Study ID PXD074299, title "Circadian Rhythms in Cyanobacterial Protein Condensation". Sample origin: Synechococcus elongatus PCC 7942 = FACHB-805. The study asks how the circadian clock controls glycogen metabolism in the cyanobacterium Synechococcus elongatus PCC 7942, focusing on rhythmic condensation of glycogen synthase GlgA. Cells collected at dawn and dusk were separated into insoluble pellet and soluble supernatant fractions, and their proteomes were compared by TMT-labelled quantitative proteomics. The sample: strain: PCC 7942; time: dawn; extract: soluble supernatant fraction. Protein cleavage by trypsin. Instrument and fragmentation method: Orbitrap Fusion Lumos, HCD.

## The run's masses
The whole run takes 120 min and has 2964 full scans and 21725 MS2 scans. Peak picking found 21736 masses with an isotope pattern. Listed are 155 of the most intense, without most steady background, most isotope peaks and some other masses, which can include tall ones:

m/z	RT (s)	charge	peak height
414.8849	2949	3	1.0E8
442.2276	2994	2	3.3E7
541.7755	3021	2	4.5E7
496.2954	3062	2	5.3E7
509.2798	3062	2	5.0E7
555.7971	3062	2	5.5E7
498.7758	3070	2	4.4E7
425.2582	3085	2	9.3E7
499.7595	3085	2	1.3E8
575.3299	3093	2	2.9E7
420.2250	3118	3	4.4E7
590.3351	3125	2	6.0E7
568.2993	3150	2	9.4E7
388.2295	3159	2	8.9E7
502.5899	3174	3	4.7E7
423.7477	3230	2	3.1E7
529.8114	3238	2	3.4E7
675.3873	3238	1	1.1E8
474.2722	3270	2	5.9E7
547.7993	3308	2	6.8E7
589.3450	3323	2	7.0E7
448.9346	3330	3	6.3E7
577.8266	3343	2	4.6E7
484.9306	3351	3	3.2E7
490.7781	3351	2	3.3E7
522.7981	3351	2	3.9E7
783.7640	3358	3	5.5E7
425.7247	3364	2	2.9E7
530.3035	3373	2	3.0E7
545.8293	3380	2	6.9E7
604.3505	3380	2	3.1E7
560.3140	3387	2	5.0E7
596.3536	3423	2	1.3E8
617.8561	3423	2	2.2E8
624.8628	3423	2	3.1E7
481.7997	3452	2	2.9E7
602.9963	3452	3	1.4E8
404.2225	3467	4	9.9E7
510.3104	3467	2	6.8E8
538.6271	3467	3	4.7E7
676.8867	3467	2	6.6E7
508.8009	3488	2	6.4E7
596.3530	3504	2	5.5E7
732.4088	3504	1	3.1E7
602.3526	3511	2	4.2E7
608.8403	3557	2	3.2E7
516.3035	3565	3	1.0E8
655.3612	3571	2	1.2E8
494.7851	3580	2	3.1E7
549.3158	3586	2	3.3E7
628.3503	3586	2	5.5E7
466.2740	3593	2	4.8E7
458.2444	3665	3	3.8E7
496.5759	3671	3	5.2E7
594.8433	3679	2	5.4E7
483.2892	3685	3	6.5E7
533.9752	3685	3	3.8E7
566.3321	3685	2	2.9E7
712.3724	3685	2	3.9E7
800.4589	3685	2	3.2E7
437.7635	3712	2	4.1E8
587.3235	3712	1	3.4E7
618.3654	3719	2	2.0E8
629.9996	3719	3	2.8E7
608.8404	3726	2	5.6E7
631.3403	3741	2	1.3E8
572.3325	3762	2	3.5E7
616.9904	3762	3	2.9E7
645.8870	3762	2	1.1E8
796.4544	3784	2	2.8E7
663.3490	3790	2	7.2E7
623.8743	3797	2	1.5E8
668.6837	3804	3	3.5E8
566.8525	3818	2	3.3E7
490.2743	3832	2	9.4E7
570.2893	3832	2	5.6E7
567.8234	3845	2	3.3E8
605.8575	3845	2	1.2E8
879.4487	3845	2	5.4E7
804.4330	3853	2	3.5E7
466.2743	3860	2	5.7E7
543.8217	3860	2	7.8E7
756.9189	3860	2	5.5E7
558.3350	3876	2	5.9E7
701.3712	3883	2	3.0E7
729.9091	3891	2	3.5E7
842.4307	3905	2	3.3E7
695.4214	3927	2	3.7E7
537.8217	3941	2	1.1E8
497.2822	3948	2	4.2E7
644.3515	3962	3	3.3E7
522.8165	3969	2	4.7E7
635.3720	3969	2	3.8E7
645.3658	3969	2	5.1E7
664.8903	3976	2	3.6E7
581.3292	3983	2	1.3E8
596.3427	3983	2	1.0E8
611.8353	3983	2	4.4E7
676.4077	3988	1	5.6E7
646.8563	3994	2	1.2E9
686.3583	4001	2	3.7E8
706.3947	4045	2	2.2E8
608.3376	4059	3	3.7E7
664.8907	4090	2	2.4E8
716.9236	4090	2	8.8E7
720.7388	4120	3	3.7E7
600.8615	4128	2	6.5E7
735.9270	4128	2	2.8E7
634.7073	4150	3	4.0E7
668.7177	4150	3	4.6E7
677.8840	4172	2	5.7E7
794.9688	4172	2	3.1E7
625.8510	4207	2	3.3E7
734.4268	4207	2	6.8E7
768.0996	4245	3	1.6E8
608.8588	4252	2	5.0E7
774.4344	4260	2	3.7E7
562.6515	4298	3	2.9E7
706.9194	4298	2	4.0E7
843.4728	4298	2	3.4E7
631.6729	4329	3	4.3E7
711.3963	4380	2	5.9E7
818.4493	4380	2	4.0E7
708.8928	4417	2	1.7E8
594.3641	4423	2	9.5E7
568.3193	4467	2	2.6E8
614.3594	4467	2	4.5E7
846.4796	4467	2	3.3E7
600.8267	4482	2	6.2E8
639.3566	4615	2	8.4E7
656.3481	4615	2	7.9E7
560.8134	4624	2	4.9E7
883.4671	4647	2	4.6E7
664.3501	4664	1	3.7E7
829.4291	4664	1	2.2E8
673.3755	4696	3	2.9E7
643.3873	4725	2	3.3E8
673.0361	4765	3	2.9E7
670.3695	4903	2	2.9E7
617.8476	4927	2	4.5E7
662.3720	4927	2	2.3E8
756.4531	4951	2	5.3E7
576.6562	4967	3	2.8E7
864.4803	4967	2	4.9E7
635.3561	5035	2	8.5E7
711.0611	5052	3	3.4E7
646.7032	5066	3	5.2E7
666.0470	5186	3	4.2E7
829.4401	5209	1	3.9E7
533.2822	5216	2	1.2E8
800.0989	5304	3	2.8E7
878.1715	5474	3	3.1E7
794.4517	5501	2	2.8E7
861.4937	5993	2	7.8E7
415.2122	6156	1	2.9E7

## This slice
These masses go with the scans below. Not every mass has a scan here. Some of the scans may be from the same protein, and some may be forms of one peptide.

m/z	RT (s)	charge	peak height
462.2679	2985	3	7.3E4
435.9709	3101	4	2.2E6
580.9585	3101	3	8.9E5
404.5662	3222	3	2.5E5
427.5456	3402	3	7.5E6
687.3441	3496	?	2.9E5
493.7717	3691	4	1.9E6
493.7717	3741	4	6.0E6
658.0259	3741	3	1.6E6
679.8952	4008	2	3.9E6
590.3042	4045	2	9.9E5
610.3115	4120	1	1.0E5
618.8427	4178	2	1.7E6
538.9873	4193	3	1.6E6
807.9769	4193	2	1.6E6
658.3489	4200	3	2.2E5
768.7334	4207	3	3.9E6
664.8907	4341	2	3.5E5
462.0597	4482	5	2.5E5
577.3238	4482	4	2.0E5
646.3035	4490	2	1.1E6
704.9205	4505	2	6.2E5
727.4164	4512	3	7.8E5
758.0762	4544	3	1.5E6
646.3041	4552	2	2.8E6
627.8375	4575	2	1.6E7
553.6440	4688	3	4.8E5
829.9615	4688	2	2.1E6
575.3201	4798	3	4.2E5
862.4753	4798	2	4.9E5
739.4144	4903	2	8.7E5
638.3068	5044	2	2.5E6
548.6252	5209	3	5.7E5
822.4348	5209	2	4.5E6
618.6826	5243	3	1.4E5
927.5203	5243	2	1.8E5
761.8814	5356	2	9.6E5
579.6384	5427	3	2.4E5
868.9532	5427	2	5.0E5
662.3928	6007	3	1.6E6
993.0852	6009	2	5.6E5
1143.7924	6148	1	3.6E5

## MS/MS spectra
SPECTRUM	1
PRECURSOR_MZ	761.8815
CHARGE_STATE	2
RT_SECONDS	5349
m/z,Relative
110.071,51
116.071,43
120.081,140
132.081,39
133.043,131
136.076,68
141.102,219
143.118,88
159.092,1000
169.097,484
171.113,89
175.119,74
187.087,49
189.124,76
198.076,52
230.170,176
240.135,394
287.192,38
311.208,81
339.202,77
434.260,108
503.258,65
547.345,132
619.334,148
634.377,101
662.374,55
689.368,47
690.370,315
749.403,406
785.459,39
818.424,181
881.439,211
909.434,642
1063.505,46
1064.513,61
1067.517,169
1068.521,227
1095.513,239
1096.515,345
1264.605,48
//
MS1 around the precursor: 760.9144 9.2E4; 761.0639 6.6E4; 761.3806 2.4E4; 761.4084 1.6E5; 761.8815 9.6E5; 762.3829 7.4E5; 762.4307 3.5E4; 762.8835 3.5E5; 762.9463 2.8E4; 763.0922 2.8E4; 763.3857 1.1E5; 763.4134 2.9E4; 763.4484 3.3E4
Peak identities:
  120.081 imm. F
  133.043 imm. C(cam)
  141.102 internal PA-CO
  159.092 imm. W
  169.097 internal PA
  171.113 y2-H2O
  189.124 y2
  230.170 tag ion
  240.135 internal PAA
  287.192 b1
  339.202 internal PAAV
  434.260 b2
  547.345 b3
  634.377 b4
  749.403 b5
  881.439 a6
  909.434 b6
  1067.517 a7
  1095.513 b7
Top candidate: (+229.16)-GFLSDC(+57.02)WPAAVA
Estimated probability: 99%
Competing matches: n/a

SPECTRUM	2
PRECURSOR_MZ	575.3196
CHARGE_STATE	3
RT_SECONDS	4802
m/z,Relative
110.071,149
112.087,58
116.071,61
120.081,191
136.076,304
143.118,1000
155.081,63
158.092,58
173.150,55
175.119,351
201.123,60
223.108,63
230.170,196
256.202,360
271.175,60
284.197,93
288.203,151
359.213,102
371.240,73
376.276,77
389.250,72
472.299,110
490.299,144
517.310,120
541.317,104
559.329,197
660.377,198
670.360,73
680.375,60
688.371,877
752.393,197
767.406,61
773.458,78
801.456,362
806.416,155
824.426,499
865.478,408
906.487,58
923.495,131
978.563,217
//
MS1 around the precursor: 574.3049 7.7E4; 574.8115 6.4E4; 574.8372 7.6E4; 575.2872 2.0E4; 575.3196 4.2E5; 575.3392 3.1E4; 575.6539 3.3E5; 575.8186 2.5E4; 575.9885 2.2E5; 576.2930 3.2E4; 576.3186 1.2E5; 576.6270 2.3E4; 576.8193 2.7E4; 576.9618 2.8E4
Peak identities:
  112.087 imm. R-NH3
  136.076 imm. Y
  158.092 y1-NH3
  175.119 y1
  201.123 internal LS
  230.170 tag ion
  271.175 y2-NH3
  288.203 y2
  359.213 b1
  371.240 y3-H2O
  389.250 y3
  472.299 b2
  517.310 y4
  541.317 b3-H2O
  559.329 b3
  660.377 a4
  670.360 b4-H2O
  680.375 y5
  688.371 b4
  767.406 y6
  773.458 a5
  801.456 b5
  806.416 y7-H2O
  824.426 y7
  923.495 y8
Top candidate: (+229.16)-ELSELVGSYQTLR
Estimated probability: 99%
Competing matches: n/a

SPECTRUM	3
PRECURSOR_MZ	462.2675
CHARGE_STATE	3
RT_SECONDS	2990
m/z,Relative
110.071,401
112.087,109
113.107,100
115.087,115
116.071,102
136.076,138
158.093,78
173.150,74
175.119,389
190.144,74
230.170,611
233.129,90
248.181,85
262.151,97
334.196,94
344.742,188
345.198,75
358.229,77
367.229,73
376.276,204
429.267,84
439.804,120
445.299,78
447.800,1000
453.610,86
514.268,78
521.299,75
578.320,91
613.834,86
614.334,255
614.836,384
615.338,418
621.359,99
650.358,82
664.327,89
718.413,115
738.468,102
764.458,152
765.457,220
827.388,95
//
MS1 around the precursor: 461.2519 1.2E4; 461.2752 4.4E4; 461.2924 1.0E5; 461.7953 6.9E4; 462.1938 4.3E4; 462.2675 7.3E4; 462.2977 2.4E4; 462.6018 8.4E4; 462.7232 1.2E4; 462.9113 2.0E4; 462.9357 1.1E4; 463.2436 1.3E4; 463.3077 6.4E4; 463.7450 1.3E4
Peak identities:
  110.071 imm. H
  112.087 imm. R-NH3
  230.170 tag ion
  334.196 b4²⁺
  367.229 b1
  376.276 y1
  621.359 y4
  650.358 b4-NH3
  718.413 y5
Top candidate: (+229.16)-HSGRPGGMK(+229.16)
Estimated probability: 99%
Competing matches: n/a

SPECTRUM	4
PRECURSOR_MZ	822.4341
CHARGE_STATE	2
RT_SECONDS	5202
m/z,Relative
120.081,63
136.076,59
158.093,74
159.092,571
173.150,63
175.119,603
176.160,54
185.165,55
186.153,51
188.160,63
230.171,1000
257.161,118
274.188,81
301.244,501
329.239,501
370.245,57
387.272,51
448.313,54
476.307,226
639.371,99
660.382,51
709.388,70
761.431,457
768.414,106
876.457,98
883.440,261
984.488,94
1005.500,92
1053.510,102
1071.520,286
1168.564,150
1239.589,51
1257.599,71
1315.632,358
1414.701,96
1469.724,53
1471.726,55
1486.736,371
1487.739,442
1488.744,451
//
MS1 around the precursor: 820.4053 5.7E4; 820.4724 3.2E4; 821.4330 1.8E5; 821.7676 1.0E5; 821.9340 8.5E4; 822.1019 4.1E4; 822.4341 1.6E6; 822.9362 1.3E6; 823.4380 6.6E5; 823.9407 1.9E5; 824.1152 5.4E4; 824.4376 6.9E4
Peak identities:
  120.081 imm. F
  136.076 imm. Y
  158.093 y1-NH3
  159.092 imm. W
  175.119 y1
  230.171 tag ion
  257.161 y2-NH3
  274.188 y2
  301.244 a1
  329.239 b1
  370.245 y3-NH3
  387.272 y3
  448.313 a2
  476.307 b2
  639.371 b3
  660.382 y5
  761.431 y6
  768.414 b4
  876.457 y7
  883.440 b5
  984.488 b6
  1005.500 y8
  1053.510 b7-H2O
  1071.520 b7
  1168.564 y9
  1239.589 b8-H2O
  1257.599 b8
  1315.632 y10
Top candidate: (+229.16)-VFYEDTSWLVR
Estimated probability: 99%
Competing matches: n/a

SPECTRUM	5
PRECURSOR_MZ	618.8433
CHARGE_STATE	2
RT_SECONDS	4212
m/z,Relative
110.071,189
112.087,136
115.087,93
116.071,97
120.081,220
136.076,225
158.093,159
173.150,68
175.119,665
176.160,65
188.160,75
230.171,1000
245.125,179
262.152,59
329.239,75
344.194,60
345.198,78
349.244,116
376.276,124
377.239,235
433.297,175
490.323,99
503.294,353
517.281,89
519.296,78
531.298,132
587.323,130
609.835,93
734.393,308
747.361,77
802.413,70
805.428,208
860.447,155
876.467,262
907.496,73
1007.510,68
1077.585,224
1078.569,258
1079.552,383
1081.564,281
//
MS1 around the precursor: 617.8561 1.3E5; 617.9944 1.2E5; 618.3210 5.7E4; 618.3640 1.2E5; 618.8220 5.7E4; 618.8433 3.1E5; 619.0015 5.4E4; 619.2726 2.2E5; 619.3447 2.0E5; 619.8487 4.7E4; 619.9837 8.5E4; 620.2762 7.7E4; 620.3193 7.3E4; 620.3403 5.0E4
Peak identities:
  112.087 imm. R-NH3
  120.081 imm. F
  158.093 y1-NH3
  175.119 y1
  230.171 tag ion
  245.125 y2-NH3
  262.152 y2
  344.194 y3-NH3
  349.244 a1
  377.239 b1
  490.323 b2
  503.294 y5
  609.835 p-H2O²⁺
  734.393 b4
  747.361 y7
  805.428 b5
  860.447 y8
  876.467 b6
Top candidate: (+229.16)-FLEDAAVSR
Estimated probability: 99%
Competing matches: n/a

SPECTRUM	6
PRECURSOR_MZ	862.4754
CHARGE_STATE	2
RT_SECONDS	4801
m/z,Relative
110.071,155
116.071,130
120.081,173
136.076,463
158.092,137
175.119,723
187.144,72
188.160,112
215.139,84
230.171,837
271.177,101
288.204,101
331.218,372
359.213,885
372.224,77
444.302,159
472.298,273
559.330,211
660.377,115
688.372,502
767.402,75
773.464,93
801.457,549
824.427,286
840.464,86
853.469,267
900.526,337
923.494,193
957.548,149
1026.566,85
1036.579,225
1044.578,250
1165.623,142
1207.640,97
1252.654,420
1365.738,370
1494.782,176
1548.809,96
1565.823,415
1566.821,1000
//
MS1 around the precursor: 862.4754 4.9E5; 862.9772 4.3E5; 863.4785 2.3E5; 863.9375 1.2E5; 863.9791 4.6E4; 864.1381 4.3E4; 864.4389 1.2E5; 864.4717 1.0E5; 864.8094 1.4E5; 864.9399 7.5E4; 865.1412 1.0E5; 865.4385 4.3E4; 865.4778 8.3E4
The same neutral mass as scan 2, at another charge and at about the same time. Shared peaks include that scan's b3, b4, b5, y1, y2, y6, y7 and y8.
Peak identities:
  136.076 imm. Y
  158.092 y1-NH3
  175.119 y1
  187.144 internal TL-CO
  215.139 internal TL
  230.171 tag ion
  271.177 y2-NH3
  288.204 y2
  331.218 a1
  359.213 b1
  372.224 y3-NH3
  444.302 a2
  472.298 b2
  559.330 b3
  660.377 a4
  688.372 b4
  767.402 y6
  773.464 a5
  801.457 b5
  824.427 y7
  853.469 p-H2O²⁺
  900.526 b6
  923.494 y8
  957.548 b7
  1026.566 b8-H2O
  1036.579 y9
  1044.578 b8
  1165.623 y10
  1207.640 b9
  1252.654 y11
  1365.738 y12
Top candidate: (+229.16)-ELSELVGSYQTLR
Estimated probability: 99%
Competing matches: n/a

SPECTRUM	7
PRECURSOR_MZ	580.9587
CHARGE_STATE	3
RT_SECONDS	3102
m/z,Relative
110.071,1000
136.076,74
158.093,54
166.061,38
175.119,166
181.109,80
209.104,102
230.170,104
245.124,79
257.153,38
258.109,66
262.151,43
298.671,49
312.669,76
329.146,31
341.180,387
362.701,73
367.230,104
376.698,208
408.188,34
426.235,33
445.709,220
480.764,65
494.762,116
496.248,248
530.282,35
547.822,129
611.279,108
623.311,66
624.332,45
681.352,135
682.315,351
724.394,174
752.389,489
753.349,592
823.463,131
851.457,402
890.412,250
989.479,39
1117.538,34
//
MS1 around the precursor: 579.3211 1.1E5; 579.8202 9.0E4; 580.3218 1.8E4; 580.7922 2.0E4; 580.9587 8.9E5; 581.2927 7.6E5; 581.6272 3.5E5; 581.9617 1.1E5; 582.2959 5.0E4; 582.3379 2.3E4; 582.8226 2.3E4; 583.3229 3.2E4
Peak identities:
  110.071 imm. H
  136.076 imm. Y
  158.093 y1-NH3
  175.119 y1
  181.109 internal HA-CO
  209.104 internal HA
  230.170 tag ion
  245.124 y2-NH3
  258.109 internal EQ
  262.151 y2
  312.669 b3²⁺
  329.146 internal AADA
  341.180 b4²⁺
  367.230 b1
  376.698 b5²⁺
  408.188 y3-NH3
  426.235 b6²⁺
  445.709 y8²⁺
  494.762 b7²⁺
  496.248 y4
  530.282 b8²⁺
  611.279 y5
  623.311 b10²⁺
  624.332 b3
  681.352 b4
  682.315 y6
  724.394 a5
  752.389 b5
  753.349 y7
  823.463 a6
  851.457 b6
  890.412 y8
  989.479 y9
  1117.538 y11
Top candidate: (+229.16)-HEQGAVHAADAYSR
Estimated probability: 99%
Competing matches: n/a

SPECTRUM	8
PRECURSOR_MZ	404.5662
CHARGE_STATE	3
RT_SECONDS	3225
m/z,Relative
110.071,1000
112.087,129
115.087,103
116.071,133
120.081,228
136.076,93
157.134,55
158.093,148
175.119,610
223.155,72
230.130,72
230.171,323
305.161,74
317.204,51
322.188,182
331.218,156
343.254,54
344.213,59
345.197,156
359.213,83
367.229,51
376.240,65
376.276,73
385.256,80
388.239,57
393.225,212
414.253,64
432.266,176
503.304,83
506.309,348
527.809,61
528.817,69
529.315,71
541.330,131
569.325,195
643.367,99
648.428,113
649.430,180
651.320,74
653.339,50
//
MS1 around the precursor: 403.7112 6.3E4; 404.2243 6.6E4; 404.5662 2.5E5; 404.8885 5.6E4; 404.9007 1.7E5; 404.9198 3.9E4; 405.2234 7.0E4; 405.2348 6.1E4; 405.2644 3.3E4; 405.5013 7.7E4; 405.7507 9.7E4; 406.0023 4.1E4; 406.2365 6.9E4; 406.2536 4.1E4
Peak identities:
  110.071 imm. H
  112.087 imm. R-NH3
  120.081 imm. F
  158.093 y1-NH3
  175.119 y1
  230.171 tag ion
  305.161 y2-NH3
  322.188 y2
  331.218 b1
  393.225 y3
  414.253 b2-H2O
  432.266 b2
  506.309 y4
  541.330 a3
  569.325 b3
  643.367 y5
Top candidate: (+229.16)-TTHHLAFR
Estimated probability: 99%
Competing matches: n/a

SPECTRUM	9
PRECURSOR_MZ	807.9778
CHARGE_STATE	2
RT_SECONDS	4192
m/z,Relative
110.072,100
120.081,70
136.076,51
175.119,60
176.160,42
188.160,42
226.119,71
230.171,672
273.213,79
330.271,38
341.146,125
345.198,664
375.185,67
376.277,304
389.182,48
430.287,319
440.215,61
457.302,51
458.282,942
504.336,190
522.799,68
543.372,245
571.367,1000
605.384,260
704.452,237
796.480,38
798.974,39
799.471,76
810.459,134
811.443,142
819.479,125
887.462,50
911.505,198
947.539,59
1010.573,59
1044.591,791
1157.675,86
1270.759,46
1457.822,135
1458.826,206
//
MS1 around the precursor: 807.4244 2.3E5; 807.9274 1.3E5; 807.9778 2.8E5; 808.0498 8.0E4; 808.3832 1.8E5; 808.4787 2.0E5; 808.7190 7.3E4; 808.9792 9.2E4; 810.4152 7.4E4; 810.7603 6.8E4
Peak identities:
  226.119 internal PQ
  230.171 tag ion
  341.146 internal PQD
  345.198 b1
  376.277 y1
  430.287 a2
  440.215 internal PQDV
  458.282 b2
  504.336 y2
  522.799 y7²⁺
  543.372 a3
  571.367 b3
  605.384 y3
  704.452 y4
  796.480 b5
  798.974 p-H2O²⁺
  799.471 p-NH3²⁺
  819.479 y5
  911.505 b6
  947.539 y6
  1010.573 b7
  1044.591 y7
  1157.675 y8
  1270.759 y9
Top candidate: (+229.16)-DLLPQDVTQK(+229.16)
Estimated probability: 99%
Competing matches: n/a

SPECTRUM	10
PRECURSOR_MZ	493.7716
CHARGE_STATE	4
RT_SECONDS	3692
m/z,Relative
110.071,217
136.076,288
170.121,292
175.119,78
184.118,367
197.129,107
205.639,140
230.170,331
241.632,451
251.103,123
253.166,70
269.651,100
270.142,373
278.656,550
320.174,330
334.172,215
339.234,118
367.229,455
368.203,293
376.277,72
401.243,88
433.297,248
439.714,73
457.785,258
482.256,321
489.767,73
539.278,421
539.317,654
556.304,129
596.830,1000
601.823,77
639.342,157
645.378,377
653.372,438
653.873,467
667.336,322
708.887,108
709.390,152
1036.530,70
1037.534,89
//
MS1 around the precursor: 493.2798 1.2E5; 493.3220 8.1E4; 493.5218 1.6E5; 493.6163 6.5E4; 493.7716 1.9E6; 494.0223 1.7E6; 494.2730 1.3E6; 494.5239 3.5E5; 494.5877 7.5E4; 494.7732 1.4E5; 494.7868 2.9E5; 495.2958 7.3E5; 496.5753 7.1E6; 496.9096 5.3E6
Peak identities:
  110.071 imm. H
  136.076 imm. Y
  184.118 b1²⁺
  230.170 tag ion
  241.632 b2²⁺
  270.142 b3²⁺
  334.172 b4²⁺
  339.234 a1
  367.229 b1
  376.277 y1
  401.243 y5²⁺
  433.297 y2
  439.714 b6-NH3²⁺
  457.785 y6²⁺
  482.256 b2
  539.278 b3
  539.317 y7²⁺
  596.830 y8²⁺
  639.342 a4
  645.378 y4
  653.372 y9²⁺
  653.873 y9²⁺ isotope
  667.336 b4
  708.887 y10-NH3²⁺
  709.390 y10-NH3²⁺ isotope
Top candidate: (+229.16)-HN(+0.98)GQLDYLRPDGK(+229.16)
Estimated probability: 98%
Competing matches: n/a

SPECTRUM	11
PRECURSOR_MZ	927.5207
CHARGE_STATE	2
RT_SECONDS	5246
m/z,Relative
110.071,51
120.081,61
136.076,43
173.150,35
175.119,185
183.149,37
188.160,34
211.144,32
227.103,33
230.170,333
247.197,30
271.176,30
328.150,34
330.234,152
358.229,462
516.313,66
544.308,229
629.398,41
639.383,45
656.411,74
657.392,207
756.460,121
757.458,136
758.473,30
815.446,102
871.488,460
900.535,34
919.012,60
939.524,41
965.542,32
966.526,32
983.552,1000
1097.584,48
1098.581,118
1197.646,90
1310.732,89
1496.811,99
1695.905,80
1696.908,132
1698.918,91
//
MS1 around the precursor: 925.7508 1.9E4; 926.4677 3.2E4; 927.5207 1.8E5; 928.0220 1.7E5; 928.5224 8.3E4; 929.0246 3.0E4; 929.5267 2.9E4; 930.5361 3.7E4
Peak identities:
  175.119 y1
  183.149 internal PL-CO
  211.144 internal PL
  227.103 internal PE
  230.170 tag ion
  271.176 y2-NH3
  328.150 internal PET
  330.234 a1
  358.229 b1
  516.313 a2
  544.308 b2
  629.398 a3
  639.383 b3-H2O
  656.411 y6
  657.392 b3
  756.460 b4
  757.458 y7
  758.473 y7 isotope
  871.488 b5
  919.012 p-NH3²⁺
  965.542 y9-H2O
  966.526 y9-NH3
  983.552 y9
  1097.584 b7
  1098.581 y10
  1197.646 y11
  1310.732 y12
  1496.811 y13
Top candidate: (+229.16)-QWLVDPETPLSALR
Estimated probability: 99%
Competing matches: n/a

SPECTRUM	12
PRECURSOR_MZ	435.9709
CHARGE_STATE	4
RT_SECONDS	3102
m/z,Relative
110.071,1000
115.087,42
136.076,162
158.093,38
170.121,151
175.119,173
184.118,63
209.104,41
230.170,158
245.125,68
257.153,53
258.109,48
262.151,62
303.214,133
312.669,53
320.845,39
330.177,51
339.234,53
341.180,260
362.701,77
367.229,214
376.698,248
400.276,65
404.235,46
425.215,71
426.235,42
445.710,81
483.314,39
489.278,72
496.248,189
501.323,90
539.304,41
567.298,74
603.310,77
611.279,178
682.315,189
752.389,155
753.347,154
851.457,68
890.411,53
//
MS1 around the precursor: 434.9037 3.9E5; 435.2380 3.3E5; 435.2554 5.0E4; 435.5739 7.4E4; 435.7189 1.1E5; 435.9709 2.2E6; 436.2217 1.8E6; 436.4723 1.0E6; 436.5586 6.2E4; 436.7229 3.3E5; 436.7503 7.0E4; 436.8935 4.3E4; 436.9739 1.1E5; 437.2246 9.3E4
Same neutral mass as scan 7, at another charge and at about the same time. Recurring here: that scan's y1, y2, y4, y5, y6, y7, y8 and y8²⁺.
Peak identities:
  110.071 imm. H
  136.076 imm. Y
  158.093 y1-NH3
  175.119 y1
  184.118 b1²⁺
  209.104 internal HA
  230.170 tag ion
  245.125 y2-NH3
  258.109 internal EQ
  262.151 y2
  312.669 b3²⁺
  330.177 b7³⁺
  339.234 a1
  341.180 b4²⁺
  367.229 b1
  376.698 b5²⁺
  425.215 y3
  426.235 b6²⁺
  445.710 y8²⁺
  496.248 y4
  611.279 y5
  682.315 y6
  752.389 b5
  753.347 y7
  851.457 b6
  890.411 y8
Top candidate: (+229.16)-HEQGAVHAADAYSR
Estimated probability: 99%
Competing matches: n/a

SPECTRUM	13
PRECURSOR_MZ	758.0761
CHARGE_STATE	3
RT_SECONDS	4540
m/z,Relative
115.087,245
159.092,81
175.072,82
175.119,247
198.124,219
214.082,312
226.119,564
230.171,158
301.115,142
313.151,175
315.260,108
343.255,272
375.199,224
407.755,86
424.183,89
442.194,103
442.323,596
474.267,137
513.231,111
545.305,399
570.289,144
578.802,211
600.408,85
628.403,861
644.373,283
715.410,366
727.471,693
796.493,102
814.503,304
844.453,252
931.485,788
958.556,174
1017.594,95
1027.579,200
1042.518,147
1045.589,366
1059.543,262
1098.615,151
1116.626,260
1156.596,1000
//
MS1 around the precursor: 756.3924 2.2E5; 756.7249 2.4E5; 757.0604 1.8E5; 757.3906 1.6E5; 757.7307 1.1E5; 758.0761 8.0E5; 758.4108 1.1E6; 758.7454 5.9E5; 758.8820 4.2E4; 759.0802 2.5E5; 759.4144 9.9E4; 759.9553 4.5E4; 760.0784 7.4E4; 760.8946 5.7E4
Peak identities:
  159.092 imm. W
  175.072 internal SS
  175.119 y1
  198.124 internal PQ-CO
  226.119 internal PQ
  230.171 tag ion
  313.151 internal PQS
  315.260 a1
  343.255 b1
  375.199 y3
  442.194 internal PQSE
  442.323 b2
  474.267 y4
  513.231 internal PQSEA
  545.305 y5
  570.289 y11-NH3²⁺
  578.802 y11²⁺
  600.408 a3
  628.403 b3
  644.373 y6
  715.410 y7
  727.471 b4
  796.493 b5-H2O
  814.503 b5
  844.453 y8
  931.485 y9
  958.556 b7
  1017.594 a8
  1027.579 b8-H2O
  1042.518 y10-NH3
  1045.589 b8
  1059.543 y10
  1098.615 b9-H2O
  1116.626 b9
  1156.596 y11
Top candidate: (+229.16)-IVWVSSGSAPQSEAVAVAER
Estimated probability: 99%
Competing matches: n/a

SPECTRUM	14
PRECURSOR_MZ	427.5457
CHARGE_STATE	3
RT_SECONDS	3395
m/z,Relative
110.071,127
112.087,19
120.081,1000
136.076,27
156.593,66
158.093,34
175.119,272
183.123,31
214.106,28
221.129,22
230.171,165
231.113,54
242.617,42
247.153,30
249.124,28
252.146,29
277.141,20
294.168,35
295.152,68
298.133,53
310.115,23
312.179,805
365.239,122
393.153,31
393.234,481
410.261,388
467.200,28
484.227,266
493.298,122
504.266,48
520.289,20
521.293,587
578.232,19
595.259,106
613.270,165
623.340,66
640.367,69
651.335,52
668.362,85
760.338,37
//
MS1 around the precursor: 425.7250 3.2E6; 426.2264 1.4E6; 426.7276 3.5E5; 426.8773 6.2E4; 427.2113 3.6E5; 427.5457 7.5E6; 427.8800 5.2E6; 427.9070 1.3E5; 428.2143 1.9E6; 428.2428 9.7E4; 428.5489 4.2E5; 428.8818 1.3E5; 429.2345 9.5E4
Peak identities:
  110.071 imm. H
  112.087 imm. R-NH3
  120.081 imm. F
  136.076 imm. Y
  156.593 y2²⁺
  158.093 y1-NH3
  175.119 y1
  214.106 y3²⁺
  230.171 tag ion
  242.617 y4²⁺
  294.168 y2-H2O
  295.152 y2-NH3
  298.133 y5-H2O²⁺
  310.115 internal GDH
  312.179 y2
  365.239 a1
  393.234 b1
  467.200 y4-NH3
  484.227 y4
  493.298 a2
  504.266 b2-NH3
  521.293 b2
  595.259 y5-H2O
  613.270 y5
  640.367 a3
  651.335 b3-NH3
  668.362 b3
  760.338 y6
Top candidate: (+229.16)-YQFEGDHR
Estimated probability: 99%
Competing matches: n/a

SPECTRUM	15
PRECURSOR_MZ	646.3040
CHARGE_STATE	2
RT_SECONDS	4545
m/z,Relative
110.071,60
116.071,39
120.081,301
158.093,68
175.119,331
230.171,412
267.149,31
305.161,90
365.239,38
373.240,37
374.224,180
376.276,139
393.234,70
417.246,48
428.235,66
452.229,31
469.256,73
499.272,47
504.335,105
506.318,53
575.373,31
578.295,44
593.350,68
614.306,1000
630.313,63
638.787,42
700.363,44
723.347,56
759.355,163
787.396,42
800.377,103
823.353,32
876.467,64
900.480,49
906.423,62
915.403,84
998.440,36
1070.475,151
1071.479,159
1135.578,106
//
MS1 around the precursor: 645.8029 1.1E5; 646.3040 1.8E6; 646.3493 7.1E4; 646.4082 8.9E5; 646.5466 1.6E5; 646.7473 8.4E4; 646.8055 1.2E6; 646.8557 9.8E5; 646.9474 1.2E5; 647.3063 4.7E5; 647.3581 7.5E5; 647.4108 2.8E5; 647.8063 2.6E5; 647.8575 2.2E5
Peak identities:
  120.081 imm. F
  158.093 y1-NH3
  175.119 y1
  230.171 tag ion
  305.161 y2-NH3
  428.235 b2-CH4SO
  452.229 y3-NH3
  469.256 y3
  499.272 b3-CH4SO
  614.306 p-CH4SO²⁺
  630.313 b4-CH4SO
  759.355 b5-CH4SO
  800.377 y6
  823.353 b5
  906.423 b6-CH4SO
  915.403 y7
Top candidate: (+229.16)-M(+15.99)DAMEFFR
Estimated probability: 99%
Competing matches: n/a
Likely co-fragmented peptide: (+229.16)-YLSPGELER (2+, m/z 646.86): y3 417.246, b2 506.318, b3 593.350, y6 700.363, y7 787.396, b6 876.467, y8 900.480

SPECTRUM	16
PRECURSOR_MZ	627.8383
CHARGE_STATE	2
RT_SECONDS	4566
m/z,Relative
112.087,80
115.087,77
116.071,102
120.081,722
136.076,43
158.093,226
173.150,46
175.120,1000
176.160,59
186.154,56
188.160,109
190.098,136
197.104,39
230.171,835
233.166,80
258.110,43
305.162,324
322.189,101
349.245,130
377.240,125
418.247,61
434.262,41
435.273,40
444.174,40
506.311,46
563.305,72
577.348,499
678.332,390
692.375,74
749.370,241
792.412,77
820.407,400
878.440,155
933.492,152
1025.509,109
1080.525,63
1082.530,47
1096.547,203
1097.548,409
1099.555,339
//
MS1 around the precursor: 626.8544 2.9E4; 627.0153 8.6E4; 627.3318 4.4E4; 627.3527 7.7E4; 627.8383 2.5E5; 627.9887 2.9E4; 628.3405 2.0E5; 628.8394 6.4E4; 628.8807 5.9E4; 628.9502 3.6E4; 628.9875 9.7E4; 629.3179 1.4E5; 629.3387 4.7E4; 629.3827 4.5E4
Peak identities:
  112.087 imm. R-NH3
  120.081 imm. F
  158.093 y1-NH3
  175.120 y1
  230.171 tag ion
  258.110 internal DAA
  305.162 y2-NH3
  322.189 y2
  349.245 a1
  377.240 b1
  418.247 y3-NH3
  434.262 b2
  435.273 y3
  506.311 y4
  563.305 b3
  577.348 y5
  678.332 b4
  692.375 y6
  749.370 b5
  792.412 a6
  820.407 b6
  878.440 y8
  933.492 b7
Top candidate: (+229.16)-FGEDAALFR
Estimated probability: 99%
Competing matches: n/a

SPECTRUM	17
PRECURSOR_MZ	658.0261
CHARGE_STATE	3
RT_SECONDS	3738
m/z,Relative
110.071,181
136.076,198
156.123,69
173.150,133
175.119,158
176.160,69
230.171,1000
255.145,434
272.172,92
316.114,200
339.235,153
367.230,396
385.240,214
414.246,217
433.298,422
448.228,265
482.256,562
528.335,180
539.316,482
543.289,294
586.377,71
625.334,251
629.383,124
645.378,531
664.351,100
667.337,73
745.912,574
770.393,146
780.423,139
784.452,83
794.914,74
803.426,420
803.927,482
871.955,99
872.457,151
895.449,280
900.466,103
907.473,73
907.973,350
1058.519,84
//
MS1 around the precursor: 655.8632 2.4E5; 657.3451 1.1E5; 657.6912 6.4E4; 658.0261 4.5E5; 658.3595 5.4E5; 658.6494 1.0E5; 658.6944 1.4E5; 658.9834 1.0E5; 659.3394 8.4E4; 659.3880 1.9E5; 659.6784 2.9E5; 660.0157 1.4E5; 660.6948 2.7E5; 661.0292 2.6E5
The same neutral mass as scan 10, at another charge. Shared peaks include that scan's b1, b2, b4, y2, y4 and y7²⁺.
Peak identities:
  110.071 imm. H
  136.076 imm. Y
  230.171 tag ion
  339.235 a1
  367.230 b1
  433.298 y2
  448.228 b6²⁺
  482.256 b2
  539.316 y7²⁺
  645.378 y4
  664.351 b9²⁺
  667.337 b4
  745.912 y11²⁺
  770.393 b11²⁺
  780.423 b5
  784.452 y5-NH3
  794.914 y12-NH3²⁺
  803.426 y12²⁺
  803.927 y12²⁺ isotope
  895.449 b6
  1058.519 b7
Top candidate: (+229.16)-HN(+0.98)GQLDYLRPDGK(+229.16)
Estimated probability: 99%
Competing matches: n/a

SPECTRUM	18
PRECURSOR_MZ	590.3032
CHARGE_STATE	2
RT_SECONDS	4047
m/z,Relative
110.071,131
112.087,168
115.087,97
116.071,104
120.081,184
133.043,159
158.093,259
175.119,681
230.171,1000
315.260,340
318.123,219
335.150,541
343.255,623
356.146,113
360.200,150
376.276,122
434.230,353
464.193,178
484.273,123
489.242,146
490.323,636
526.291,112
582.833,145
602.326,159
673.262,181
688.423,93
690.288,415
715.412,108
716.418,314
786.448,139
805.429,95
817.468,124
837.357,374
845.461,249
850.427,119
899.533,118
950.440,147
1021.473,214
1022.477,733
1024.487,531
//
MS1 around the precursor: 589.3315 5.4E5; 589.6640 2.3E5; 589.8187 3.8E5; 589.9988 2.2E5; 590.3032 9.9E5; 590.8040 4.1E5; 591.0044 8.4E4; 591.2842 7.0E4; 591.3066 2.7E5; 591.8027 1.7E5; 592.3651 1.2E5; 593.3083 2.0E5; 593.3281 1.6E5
Peak identities:
  112.087 imm. R-NH3
  120.081 imm. F
  133.043 imm. C(cam)
  158.093 y1-NH3
  175.119 y1
  230.171 tag ion
  315.260 a1
  318.123 y2-NH3
  335.150 y2
  343.255 b1
  356.146 internal PEE
  464.193 y3
  490.323 b2
  673.262 y5-NH3
  688.423 a4
  690.288 y5
  716.418 b4
  817.468 a5
  837.357 y6
  845.461 b5
Top candidate: (+229.16)-LFPEEC(+57.02)R
Estimated probability: 99%
Competing matches: n/a
Likely co-fragmented peptide: (+229.16)-DRPPGDIALIEGAGR (3+, m/z 589.33): y4 360.200, y5 489.242, y6 602.326, y7 715.412, y8 786.448, y9 899.533

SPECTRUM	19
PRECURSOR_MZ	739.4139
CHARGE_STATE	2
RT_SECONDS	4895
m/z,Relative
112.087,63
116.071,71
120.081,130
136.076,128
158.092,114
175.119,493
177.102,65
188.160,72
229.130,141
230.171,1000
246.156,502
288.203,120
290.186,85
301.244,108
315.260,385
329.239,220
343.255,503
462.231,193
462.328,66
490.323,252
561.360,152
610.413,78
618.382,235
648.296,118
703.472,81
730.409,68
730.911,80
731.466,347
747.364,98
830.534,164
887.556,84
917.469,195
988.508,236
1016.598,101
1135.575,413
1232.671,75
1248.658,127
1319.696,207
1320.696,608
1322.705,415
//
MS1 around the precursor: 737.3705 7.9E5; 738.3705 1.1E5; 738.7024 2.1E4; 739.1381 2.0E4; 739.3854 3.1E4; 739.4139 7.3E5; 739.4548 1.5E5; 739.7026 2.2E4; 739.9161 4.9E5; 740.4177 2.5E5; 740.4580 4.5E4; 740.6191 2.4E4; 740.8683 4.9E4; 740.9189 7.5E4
Peak identities:
  112.087 imm. R-NH3
  120.081 imm. F
  158.092 y1-NH3
  175.119 y1
  229.130 y2-NH3
  230.171 tag ion
  246.156 y2
  315.260 a1
  343.255 b1
  462.231 y4
  462.328 a2
  490.323 b2
  561.360 b3
  618.382 b4
  648.296 y6
  703.472 a5
  730.409 p-H2O²⁺
  730.911 p-H2O²⁺ isotope
  731.466 b5
  747.364 y7
  830.534 b6
  887.556 b7
  917.469 y9
  988.508 y10
  1016.598 b8
  1135.575 y11
  1232.671 b10
Top candidate: (+229.16)-LFAGLVGESEAR
Estimated probability: 99%
Competing matches: n/a

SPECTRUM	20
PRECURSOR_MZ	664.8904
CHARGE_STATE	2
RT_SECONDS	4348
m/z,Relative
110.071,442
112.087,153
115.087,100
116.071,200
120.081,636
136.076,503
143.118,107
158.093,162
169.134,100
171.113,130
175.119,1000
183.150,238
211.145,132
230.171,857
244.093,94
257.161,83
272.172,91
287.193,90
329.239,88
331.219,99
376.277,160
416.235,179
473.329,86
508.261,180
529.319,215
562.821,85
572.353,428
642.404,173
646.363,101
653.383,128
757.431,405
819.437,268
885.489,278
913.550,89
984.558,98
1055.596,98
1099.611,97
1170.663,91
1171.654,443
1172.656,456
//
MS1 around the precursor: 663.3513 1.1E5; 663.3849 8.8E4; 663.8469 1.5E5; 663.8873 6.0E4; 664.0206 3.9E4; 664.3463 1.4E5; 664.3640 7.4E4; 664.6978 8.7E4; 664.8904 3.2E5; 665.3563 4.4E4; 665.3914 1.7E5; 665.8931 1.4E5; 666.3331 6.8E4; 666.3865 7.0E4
Peak identities:
  112.087 imm. R-NH3
  158.093 y1-NH3
  175.119 y1
  230.171 tag ion
  257.161 y2-NH3
  287.193 b1
  416.235 b2
  529.319 b3
  572.353 y5
  642.404 b4
  757.431 b5
  885.489 b6
  913.550 y8
  984.558 b7
  1055.596 b8
Top candidate: (+229.16)-GELIDQVAVR
Estimated probability: 99%
Competing matches: n/a

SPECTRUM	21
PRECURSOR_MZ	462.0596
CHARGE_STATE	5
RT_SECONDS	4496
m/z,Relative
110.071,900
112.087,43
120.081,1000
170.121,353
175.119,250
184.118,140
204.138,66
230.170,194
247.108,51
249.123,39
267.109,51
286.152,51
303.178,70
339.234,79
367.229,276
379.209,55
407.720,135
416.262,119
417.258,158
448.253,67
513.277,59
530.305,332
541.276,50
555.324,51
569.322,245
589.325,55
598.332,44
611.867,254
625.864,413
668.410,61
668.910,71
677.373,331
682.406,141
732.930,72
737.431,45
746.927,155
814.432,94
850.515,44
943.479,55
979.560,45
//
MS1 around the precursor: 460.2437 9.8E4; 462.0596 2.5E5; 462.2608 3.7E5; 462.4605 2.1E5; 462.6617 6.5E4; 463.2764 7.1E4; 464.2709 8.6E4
Peak identities:
  110.071 imm. H
  112.087 imm. R-NH3
  120.081 imm. F
  175.119 y1
  184.118 b1²⁺
  230.170 tag ion
  267.109 internal EH
  286.152 y2-NH3
  303.178 y2
  339.234 a1
  367.229 b1
  407.720 y6²⁺
  416.262 y3
  448.253 b5-NH3²⁺
  513.277 y4-NH3
  530.305 y4
  555.324 y14³⁺
  569.322 b8²⁺
  598.332 y15³⁺
  625.864 b9²⁺
  677.373 y5
  682.406 b10²⁺
  746.927 b11²⁺
  814.432 y6
  943.479 y7
Top candidate: (+229.16)-HFELRPAGIIEHFNLQR
Estimated probability: 99%
Competing matches: n/a

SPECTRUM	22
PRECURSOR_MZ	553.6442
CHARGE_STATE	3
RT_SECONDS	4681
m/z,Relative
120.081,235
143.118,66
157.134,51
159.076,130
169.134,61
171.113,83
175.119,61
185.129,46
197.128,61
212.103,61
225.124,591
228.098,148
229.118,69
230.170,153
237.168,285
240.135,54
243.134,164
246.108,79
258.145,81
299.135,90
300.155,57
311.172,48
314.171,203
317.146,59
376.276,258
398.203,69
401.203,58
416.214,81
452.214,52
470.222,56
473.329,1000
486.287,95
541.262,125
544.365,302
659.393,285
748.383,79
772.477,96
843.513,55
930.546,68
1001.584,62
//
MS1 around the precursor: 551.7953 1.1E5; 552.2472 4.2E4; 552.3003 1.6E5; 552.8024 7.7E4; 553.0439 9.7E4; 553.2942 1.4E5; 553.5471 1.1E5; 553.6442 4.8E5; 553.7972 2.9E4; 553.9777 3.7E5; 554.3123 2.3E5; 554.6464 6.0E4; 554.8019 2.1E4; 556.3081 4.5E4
Peak identities:
  143.118 internal VA-CO
  157.134 internal AL-CO
  159.076 internal AS
  171.113 internal VA
  185.129 internal AL
  225.124 b2-H2O
  228.098 internal ASS-H2O
  229.118 internal LD
  230.170 tag ion
  237.168 y2²⁺
  240.135 internal VAS-H2O
  243.134 b2
  246.108 internal ASS
  258.145 internal VAS
  300.155 internal ALD
  314.171 b3
  317.146 internal ASSA
  376.276 y1
  401.203 b4
  470.222 b5-H2O
  473.329 y2
  541.262 b6-H2O
  544.365 y3
  659.393 y4
  772.477 y5
  843.513 y6
  930.546 y7
  1001.584 y8
Top candidate: (+42.01)-TVASSAVASALDAPK(+229.16)
Estimated probability: 99%
Competing matches: n/a

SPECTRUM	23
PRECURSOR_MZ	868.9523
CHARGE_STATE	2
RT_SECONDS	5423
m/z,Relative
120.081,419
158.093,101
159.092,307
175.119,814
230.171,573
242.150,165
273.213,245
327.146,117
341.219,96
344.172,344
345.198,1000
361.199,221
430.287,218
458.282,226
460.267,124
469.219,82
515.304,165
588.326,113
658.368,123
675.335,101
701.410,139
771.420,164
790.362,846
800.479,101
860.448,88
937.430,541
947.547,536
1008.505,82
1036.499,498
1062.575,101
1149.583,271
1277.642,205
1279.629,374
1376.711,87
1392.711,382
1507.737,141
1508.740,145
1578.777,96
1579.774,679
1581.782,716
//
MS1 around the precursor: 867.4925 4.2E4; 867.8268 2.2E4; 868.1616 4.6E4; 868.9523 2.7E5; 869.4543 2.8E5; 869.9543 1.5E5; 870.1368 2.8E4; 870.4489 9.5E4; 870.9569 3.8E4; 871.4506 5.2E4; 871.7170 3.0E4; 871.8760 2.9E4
Peak identities:
  120.081 imm. F
  158.093 y1-NH3
  159.092 imm. W
  175.119 y1
  230.171 tag ion
  242.150 internal LQ
  341.219 internal VLQ
  344.172 y2-NH3
  345.198 b1
  361.199 y2
  430.287 a2
  458.282 b2
  460.267 y3
  515.304 b3
  588.326 y4
  675.335 b4
  701.410 y5
  790.362 b5
  800.479 y6
  860.448 p-NH3²⁺
  937.430 b6
  947.547 y7
  1008.505 a7
  1036.499 b7
  1062.575 y8
  1149.583 b8
  1277.642 b9
  1279.629 y10
  1376.711 b10
  1392.711 y11
Top candidate: (+229.16)-DLGC(+57.02)DFVLQVWR
Estimated probability: 99%
Competing matches: n/a

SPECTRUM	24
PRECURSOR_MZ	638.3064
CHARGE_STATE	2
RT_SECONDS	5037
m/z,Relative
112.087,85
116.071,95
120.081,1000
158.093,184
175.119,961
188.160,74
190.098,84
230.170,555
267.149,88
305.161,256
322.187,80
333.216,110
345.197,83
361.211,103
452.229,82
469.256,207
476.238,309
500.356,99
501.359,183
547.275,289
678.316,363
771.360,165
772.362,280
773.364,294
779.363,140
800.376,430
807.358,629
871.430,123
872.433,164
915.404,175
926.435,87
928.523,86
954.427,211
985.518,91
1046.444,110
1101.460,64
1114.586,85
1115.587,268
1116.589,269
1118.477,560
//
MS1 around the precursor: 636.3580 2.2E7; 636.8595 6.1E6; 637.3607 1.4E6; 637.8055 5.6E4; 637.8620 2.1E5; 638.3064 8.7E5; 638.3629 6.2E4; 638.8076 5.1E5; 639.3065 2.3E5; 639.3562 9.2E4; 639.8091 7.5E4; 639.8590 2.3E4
Compared with scan 15, this peptide measures about 16.00 Da lighter. Shared peaks include scan 15's y1, y3, y6 and y7. Shifted by that mass: scan 15's b5 to 807.358.
Peak identities:
  112.087 imm. R-NH3
  120.081 imm. F
  158.093 y1-NH3
  175.119 y1
  230.170 tag ion
  305.161 y2-NH3
  322.187 y2
  333.216 a1
  361.211 b1
  452.229 y3-NH3
  469.256 y3
  476.238 b2
  547.275 b3
  678.316 b4
  779.363 a5
  800.376 y6
  807.358 b5
  915.404 y7
  926.435 a6
  954.427 b6
Top candidate: (+229.16)-MDAMEFFR
Estimated probability: 99%
Competing matches: n/a

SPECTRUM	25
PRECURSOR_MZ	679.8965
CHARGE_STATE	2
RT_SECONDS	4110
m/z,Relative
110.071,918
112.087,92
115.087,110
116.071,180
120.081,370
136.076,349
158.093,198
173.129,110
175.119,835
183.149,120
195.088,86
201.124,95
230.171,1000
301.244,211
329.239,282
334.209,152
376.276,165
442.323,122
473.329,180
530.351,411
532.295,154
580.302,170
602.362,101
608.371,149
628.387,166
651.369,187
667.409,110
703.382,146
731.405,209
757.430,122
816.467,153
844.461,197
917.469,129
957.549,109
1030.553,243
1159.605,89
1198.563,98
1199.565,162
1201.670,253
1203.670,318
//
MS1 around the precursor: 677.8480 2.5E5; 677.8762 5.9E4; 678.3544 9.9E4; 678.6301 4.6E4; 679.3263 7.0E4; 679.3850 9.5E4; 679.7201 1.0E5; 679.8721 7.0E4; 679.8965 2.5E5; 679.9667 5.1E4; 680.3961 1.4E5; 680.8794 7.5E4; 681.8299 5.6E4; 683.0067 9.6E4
Peak identities:
  112.087 imm. R-NH3
  158.093 y1-NH3
  175.119 y1
  230.171 tag ion
  301.244 a1
  329.239 b1
  442.323 b2
  602.362 y5
  628.387 b4
  731.405 y6
  757.430 b5
  816.467 a6
  844.461 b6
  917.469 y8
  957.549 b7
  1030.553 y9
Top candidate: (+229.16)-VLADESIQVR
Estimated probability: 99%
Competing matches: n/a

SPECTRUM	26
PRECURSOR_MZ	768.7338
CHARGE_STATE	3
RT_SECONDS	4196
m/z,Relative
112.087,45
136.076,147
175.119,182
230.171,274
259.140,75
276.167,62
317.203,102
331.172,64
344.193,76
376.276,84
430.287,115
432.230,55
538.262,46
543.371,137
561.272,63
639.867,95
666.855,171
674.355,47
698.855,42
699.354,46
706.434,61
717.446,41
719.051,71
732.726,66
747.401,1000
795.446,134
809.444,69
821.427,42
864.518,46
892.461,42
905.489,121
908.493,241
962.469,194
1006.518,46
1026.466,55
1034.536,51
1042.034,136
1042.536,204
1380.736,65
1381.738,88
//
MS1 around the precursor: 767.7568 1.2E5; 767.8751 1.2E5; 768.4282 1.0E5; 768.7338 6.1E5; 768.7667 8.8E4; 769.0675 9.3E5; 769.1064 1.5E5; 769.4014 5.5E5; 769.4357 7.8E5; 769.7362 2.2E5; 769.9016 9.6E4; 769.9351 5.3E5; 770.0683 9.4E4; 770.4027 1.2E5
Peak identities: nothing assigned
Top candidate: none found

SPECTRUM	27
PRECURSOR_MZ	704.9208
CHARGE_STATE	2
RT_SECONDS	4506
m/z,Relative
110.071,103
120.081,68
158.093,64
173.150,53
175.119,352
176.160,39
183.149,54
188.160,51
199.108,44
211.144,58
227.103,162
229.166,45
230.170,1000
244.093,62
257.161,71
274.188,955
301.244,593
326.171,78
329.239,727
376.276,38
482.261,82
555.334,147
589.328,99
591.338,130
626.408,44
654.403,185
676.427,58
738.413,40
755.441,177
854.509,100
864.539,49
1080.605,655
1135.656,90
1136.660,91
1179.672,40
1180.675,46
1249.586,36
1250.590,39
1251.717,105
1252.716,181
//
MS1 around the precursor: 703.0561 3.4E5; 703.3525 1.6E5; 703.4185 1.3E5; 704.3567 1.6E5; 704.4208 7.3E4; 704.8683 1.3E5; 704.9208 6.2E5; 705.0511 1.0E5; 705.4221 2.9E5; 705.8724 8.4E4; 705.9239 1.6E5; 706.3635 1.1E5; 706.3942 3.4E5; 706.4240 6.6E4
Peak identities:
  158.093 y1-NH3
  175.119 y1
  183.149 internal PI-CO
  199.108 internal PE-CO
  211.144 internal PI
  227.103 internal PE
  230.170 tag ion
  257.161 y2-NH3
  274.188 y2
  301.244 a1
  326.171 internal PEV
  329.239 b1
  482.261 internal PIVGD
  555.334 b3
  626.408 a4
  654.403 b4
  738.413 y7-NH3
  755.441 y7
  854.509 y8
  864.539 b6
  1080.605 y10
  1135.656 b9
  1136.660 b9 isotope
Top candidate: (+229.16)-VPEVPIVGDVR
Estimated probability: 99%
Competing matches: n/a

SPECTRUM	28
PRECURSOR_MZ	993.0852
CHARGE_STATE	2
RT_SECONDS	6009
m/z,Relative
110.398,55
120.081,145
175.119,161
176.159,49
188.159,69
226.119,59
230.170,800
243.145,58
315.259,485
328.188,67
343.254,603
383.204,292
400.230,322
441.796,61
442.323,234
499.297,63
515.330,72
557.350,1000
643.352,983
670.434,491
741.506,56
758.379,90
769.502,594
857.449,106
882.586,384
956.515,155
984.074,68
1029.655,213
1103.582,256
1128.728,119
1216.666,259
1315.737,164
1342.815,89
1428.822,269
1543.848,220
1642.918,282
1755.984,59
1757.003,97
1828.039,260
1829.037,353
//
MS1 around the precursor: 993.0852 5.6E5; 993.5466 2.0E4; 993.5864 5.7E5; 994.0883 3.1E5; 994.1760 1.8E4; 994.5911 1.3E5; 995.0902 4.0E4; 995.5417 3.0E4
Peak identities:
  120.081 imm. F
  175.119 y1
  226.119 internal PAG
  230.170 tag ion
  315.259 a1
  328.188 internal VDL
  343.254 b1
  383.204 y4-NH3
  400.230 y4
  442.323 b2
  499.297 y5
  557.350 b3
  643.352 y7
  670.434 b4
  741.506 a5
  758.379 y8
  769.502 b5
  857.449 y9
  882.586 b6
  956.515 y10
  984.074 p-H2O²⁺
  1029.655 b7
  1103.582 y11
  1128.728 b8
  1216.666 y12
  1315.737 y13
  1342.815 b10
  1428.822 y14
  1543.848 y15
  1642.918 y16
Top candidate: (+229.16)-IVDLVLFVVDGSVPAGR
Estimated probability: 99%
Competing matches: n/a

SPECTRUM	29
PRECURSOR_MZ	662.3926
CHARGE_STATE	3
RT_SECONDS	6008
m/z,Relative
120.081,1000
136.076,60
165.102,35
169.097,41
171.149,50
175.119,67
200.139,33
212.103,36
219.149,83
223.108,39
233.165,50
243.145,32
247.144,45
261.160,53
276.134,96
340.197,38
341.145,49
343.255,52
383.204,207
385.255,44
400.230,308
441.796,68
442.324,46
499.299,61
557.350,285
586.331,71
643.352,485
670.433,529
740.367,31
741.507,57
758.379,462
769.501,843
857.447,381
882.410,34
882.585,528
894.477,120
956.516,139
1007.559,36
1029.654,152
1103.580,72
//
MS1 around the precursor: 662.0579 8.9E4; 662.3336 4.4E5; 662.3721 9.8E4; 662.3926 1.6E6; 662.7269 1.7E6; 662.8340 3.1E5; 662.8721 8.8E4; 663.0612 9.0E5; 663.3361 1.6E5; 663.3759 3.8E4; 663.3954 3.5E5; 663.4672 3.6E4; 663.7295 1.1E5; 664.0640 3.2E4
Same neutral mass as scan 28, in a different charge state and at about the same time. The peaks in common include scan 28's y1, y4, y5, y7, y8, y9, y10 and y11.
Peak identities:
  120.081 imm. F
  169.097 internal PA
  175.119 y1
  219.149 internal FV-CO
  233.165 internal LF-CO
  247.144 internal FV
  261.160 internal LF
  343.255 b1
  383.204 y4-NH3
  400.230 y4
  442.324 b2
  499.299 y5
  557.350 b3
  586.331 y6
  643.352 y7
  670.433 b4
  740.367 y8-H2O
  741.507 a5
  758.379 y8
  769.501 b5
  857.447 y9
  882.585 b6
  956.516 y10
  1029.654 b7
  1103.580 y11
Top candidate: (+229.16)-IVDLVLFVVDGSVPAGR
Estimated probability: 99%
Competing matches: n/a

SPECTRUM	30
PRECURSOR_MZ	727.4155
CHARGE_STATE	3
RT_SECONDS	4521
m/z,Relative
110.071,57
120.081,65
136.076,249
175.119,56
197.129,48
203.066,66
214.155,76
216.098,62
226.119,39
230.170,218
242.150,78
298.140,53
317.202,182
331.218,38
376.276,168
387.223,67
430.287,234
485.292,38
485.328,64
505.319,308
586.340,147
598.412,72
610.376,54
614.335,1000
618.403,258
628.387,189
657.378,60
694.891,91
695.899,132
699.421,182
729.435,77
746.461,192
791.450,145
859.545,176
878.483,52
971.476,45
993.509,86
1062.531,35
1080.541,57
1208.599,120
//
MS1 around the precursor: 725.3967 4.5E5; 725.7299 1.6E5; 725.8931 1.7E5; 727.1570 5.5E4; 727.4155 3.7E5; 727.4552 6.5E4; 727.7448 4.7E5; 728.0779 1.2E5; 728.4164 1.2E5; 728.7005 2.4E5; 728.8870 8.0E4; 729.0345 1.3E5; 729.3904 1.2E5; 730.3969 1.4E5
Peak identities:
  136.076 imm. Y
  197.129 internal VP
  203.066 internal SD
  214.155 internal QI-CO
  216.098 internal SQ
  230.170 tag ion
  242.150 internal QI
  331.218 b1
  376.276 y1
  430.287 b2
  505.319 y2
  610.376 b4-H2O
  618.403 y3
  628.387 b4
  729.435 y4-NH3
  746.461 y4
  791.450 b5
  859.545 y5
  878.483 b6
  993.509 b7
  1062.531 b8-H2O
  1080.541 b8
  1208.599 b9
Top candidate: (+229.16)-TVPTYSDSQILQIEK(+229.16)
Estimated probability: 99%
Competing matches: n/a

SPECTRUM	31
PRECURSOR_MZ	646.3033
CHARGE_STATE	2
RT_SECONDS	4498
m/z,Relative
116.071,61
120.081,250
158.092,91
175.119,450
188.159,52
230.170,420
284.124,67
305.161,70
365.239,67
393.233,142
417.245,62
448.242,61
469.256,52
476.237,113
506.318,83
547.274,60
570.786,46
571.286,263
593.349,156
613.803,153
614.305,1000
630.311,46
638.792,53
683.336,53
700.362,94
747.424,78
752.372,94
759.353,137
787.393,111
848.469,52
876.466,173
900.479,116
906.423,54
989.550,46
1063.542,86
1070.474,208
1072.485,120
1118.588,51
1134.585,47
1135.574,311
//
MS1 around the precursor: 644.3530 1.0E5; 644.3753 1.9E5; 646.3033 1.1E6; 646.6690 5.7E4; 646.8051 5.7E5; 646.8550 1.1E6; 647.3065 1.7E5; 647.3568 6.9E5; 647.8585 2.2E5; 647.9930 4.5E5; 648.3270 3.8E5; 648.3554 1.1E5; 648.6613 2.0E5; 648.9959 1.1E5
Relative to scan 24, the neutral mass is about 15.99 Da heavier. Shared peaks include that scan's b2, b3, y1 and y3.
Peak identities:
  120.081 imm. F
  158.092 y1-NH3
  175.119 y1
  230.170 tag ion
  305.161 y2-NH3
  448.242 a2
  469.256 y3
  476.237 b2
  547.274 b3
  614.305 p-CH4SO²⁺
  630.311 b4-CH4SO
  752.372 y6-CH4SO
  759.353 b5-CH4SO
  906.423 b6-CH4SO
Top candidate: (+229.16)-MDAM(+15.99)EFFR
Estimated probability: 98%
Competing matches: n/a

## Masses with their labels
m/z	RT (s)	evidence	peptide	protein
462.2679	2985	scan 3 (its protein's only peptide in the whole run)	(+229.16)-HSGRPGGMK(+229.16)	rplM (rests on one peptide)
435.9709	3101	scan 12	(+229.16)-HEQGAVHAADAYSR	Acetolactate synthase (Q31RZ8)
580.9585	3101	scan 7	(+229.16)-HEQGAVHAADAYSR	Acetolactate synthase (Q31RZ8)
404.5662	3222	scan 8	(+229.16)-TTHHLAFR	cpcS
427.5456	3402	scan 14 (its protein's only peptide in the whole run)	(+229.16)-YQFEGDHR	cpcS (rests on one peptide)
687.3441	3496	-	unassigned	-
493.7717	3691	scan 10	(+229.16)-HN(+0.98)GQLDYLRPDGK(+229.16)	metK
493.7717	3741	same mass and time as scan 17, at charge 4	(+229.16)-HN(+0.98)GQLDYLRPDGK(+229.16)	metK
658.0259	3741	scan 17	(+229.16)-HN(+0.98)GQLDYLRPDGK(+229.16)	metK
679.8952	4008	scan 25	(+229.16)-VLADESIQVR	PBS lyase HEAT-like repeat (Q31MG8)
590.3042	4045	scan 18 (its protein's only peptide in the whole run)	(+229.16)-LFPEEC(+57.02)R	sphR (rests on one peptide)
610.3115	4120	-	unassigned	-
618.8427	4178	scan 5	(+229.16)-FLEDAAVSR	Uncharacterized AAA domain-containing protein ycf46 (Q31MR9)
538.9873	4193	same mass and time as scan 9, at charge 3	(+229.16)-DLLPQDVTQK(+229.16)	hisZ
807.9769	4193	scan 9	(+229.16)-DLLPQDVTQK(+229.16)	hisZ
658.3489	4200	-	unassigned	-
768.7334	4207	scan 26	unassigned	-
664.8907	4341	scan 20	(+229.16)-GELIDQVAVR	Bacterial nucleoid protein Hbs (Q31KZ1)
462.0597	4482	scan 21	(+229.16)-HFELRPAGIIEHFNLQR	metK
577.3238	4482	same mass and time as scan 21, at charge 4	(+229.16)-HFELRPAGIIEHFNLQR	metK
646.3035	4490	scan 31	(+229.16)-MDAM(+15.99)EFFR	cpcS
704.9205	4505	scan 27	(+229.16)-VPEVPIVGDVR	Acetolactate synthase (Q31RZ8)
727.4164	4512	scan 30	(+229.16)-TVPTYSDSQILQIEK(+229.16)	Photosystem II protein PsbQ (Q31ML1)
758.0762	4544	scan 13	(+229.16)-IVWVSSGSAPQSEAVAVAER	hisZ
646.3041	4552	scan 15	(+229.16)-M(+15.99)DAMEFFR	cpcS
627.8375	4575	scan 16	(+229.16)-FGEDAALFR	atpH
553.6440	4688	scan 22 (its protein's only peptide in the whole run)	(+42.01)-TVASSAVASALDAPK(+229.16)	CobW C-terminal domain-containing protein (Q31PN3) (rests on one peptide)
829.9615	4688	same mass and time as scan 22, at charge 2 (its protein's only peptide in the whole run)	(+42.01)-TVASSAVASALDAPK(+229.16)	CobW C-terminal domain-containing protein (Q31PN3) (rests on one peptide)
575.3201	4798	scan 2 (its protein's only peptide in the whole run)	(+229.16)-ELSELVGSYQTLR	magnesium chelatase (Q31LA2) (rests on one peptide)
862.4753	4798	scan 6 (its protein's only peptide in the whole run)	(+229.16)-ELSELVGSYQTLR	magnesium chelatase (Q31LA2) (rests on one peptide)
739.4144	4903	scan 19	(+229.16)-LFAGLVGESEAR	Uncharacterized AAA domain-containing protein ycf46 (Q31MR9)
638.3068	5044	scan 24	(+229.16)-MDAMEFFR	cpcS
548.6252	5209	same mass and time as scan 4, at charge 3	(+229.16)-VFYEDTSWLVR	PBS lyase HEAT-like repeat (Q31MG8)
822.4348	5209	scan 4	(+229.16)-VFYEDTSWLVR	PBS lyase HEAT-like repeat (Q31MG8)
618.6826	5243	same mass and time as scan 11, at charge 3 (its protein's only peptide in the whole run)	(+229.16)-QWLVDPETPLSALR	Uncharacterized protein (Q31S23) (rests on one peptide)
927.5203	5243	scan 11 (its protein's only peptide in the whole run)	(+229.16)-QWLVDPETPLSALR	Uncharacterized protein (Q31S23) (rests on one peptide)
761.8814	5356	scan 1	(+229.16)-GFLSDC(+57.02)WPAAVA	Bile acid beta-glucosidase (Q31PY5)
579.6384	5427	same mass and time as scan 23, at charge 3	(+229.16)-DLGC(+57.02)DFVLQVWR	Bile acid beta-glucosidase (Q31PY5)
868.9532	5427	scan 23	(+229.16)-DLGC(+57.02)DFVLQVWR	Bile acid beta-glucosidase (Q31PY5)
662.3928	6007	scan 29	(+229.16)-IVDLVLFVVDGSVPAGR	era
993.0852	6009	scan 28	(+229.16)-IVDLVLFVVDGSVPAGR	era
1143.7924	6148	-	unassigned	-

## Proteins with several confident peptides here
- Scans 1 and 23: 2 peptides of Bile acid beta-glucosidase (Synpcc7942_0854, Q31PY5). These scans cover residues 517-528 and 539-550 of its 798 residues.
- Scans 4 and 25: 2 peptides of PBS lyase HEAT-like repeat (Synpcc7942_1721, Q31MG8). These scans cover residues 43-52 and 106-116 of its 234 residues.
- Scans 5 and 19: 2 peptides of Uncharacterized AAA domain-containing protein ycf46 (Synpcc7942_1620, Q31MR9). These scans cover residues 94-102 and 296-307 of its 501 residues.
- Scans 7, 12 and 27: 2 peptides of Acetolactate synthase (Synpcc7942_0139, Q31RZ8). These scans cover residues 61-74 and 326-336 of its 612 residues.
- Scans 8, 15, 24 and 31: 2 peptides of Chromophore lyase CpcS/CpeS (cpcS, Q31LK8). These scans cover residues 1-8 and 19-26 of its 193 residues.
- Scans 9 and 13: 2 peptides of ATP phosphoribosyltransferase regulatory subunit (hisZ, Q55267). These scans cover residues 11-20 and 396-415 of its 420 residues.
- Scans 10, 17 and 21: 2 peptides of S-adenosylmethionine synthase (metK, Q31KC6). These scans cover residues 165-177 and 354-370 of its 417 residues.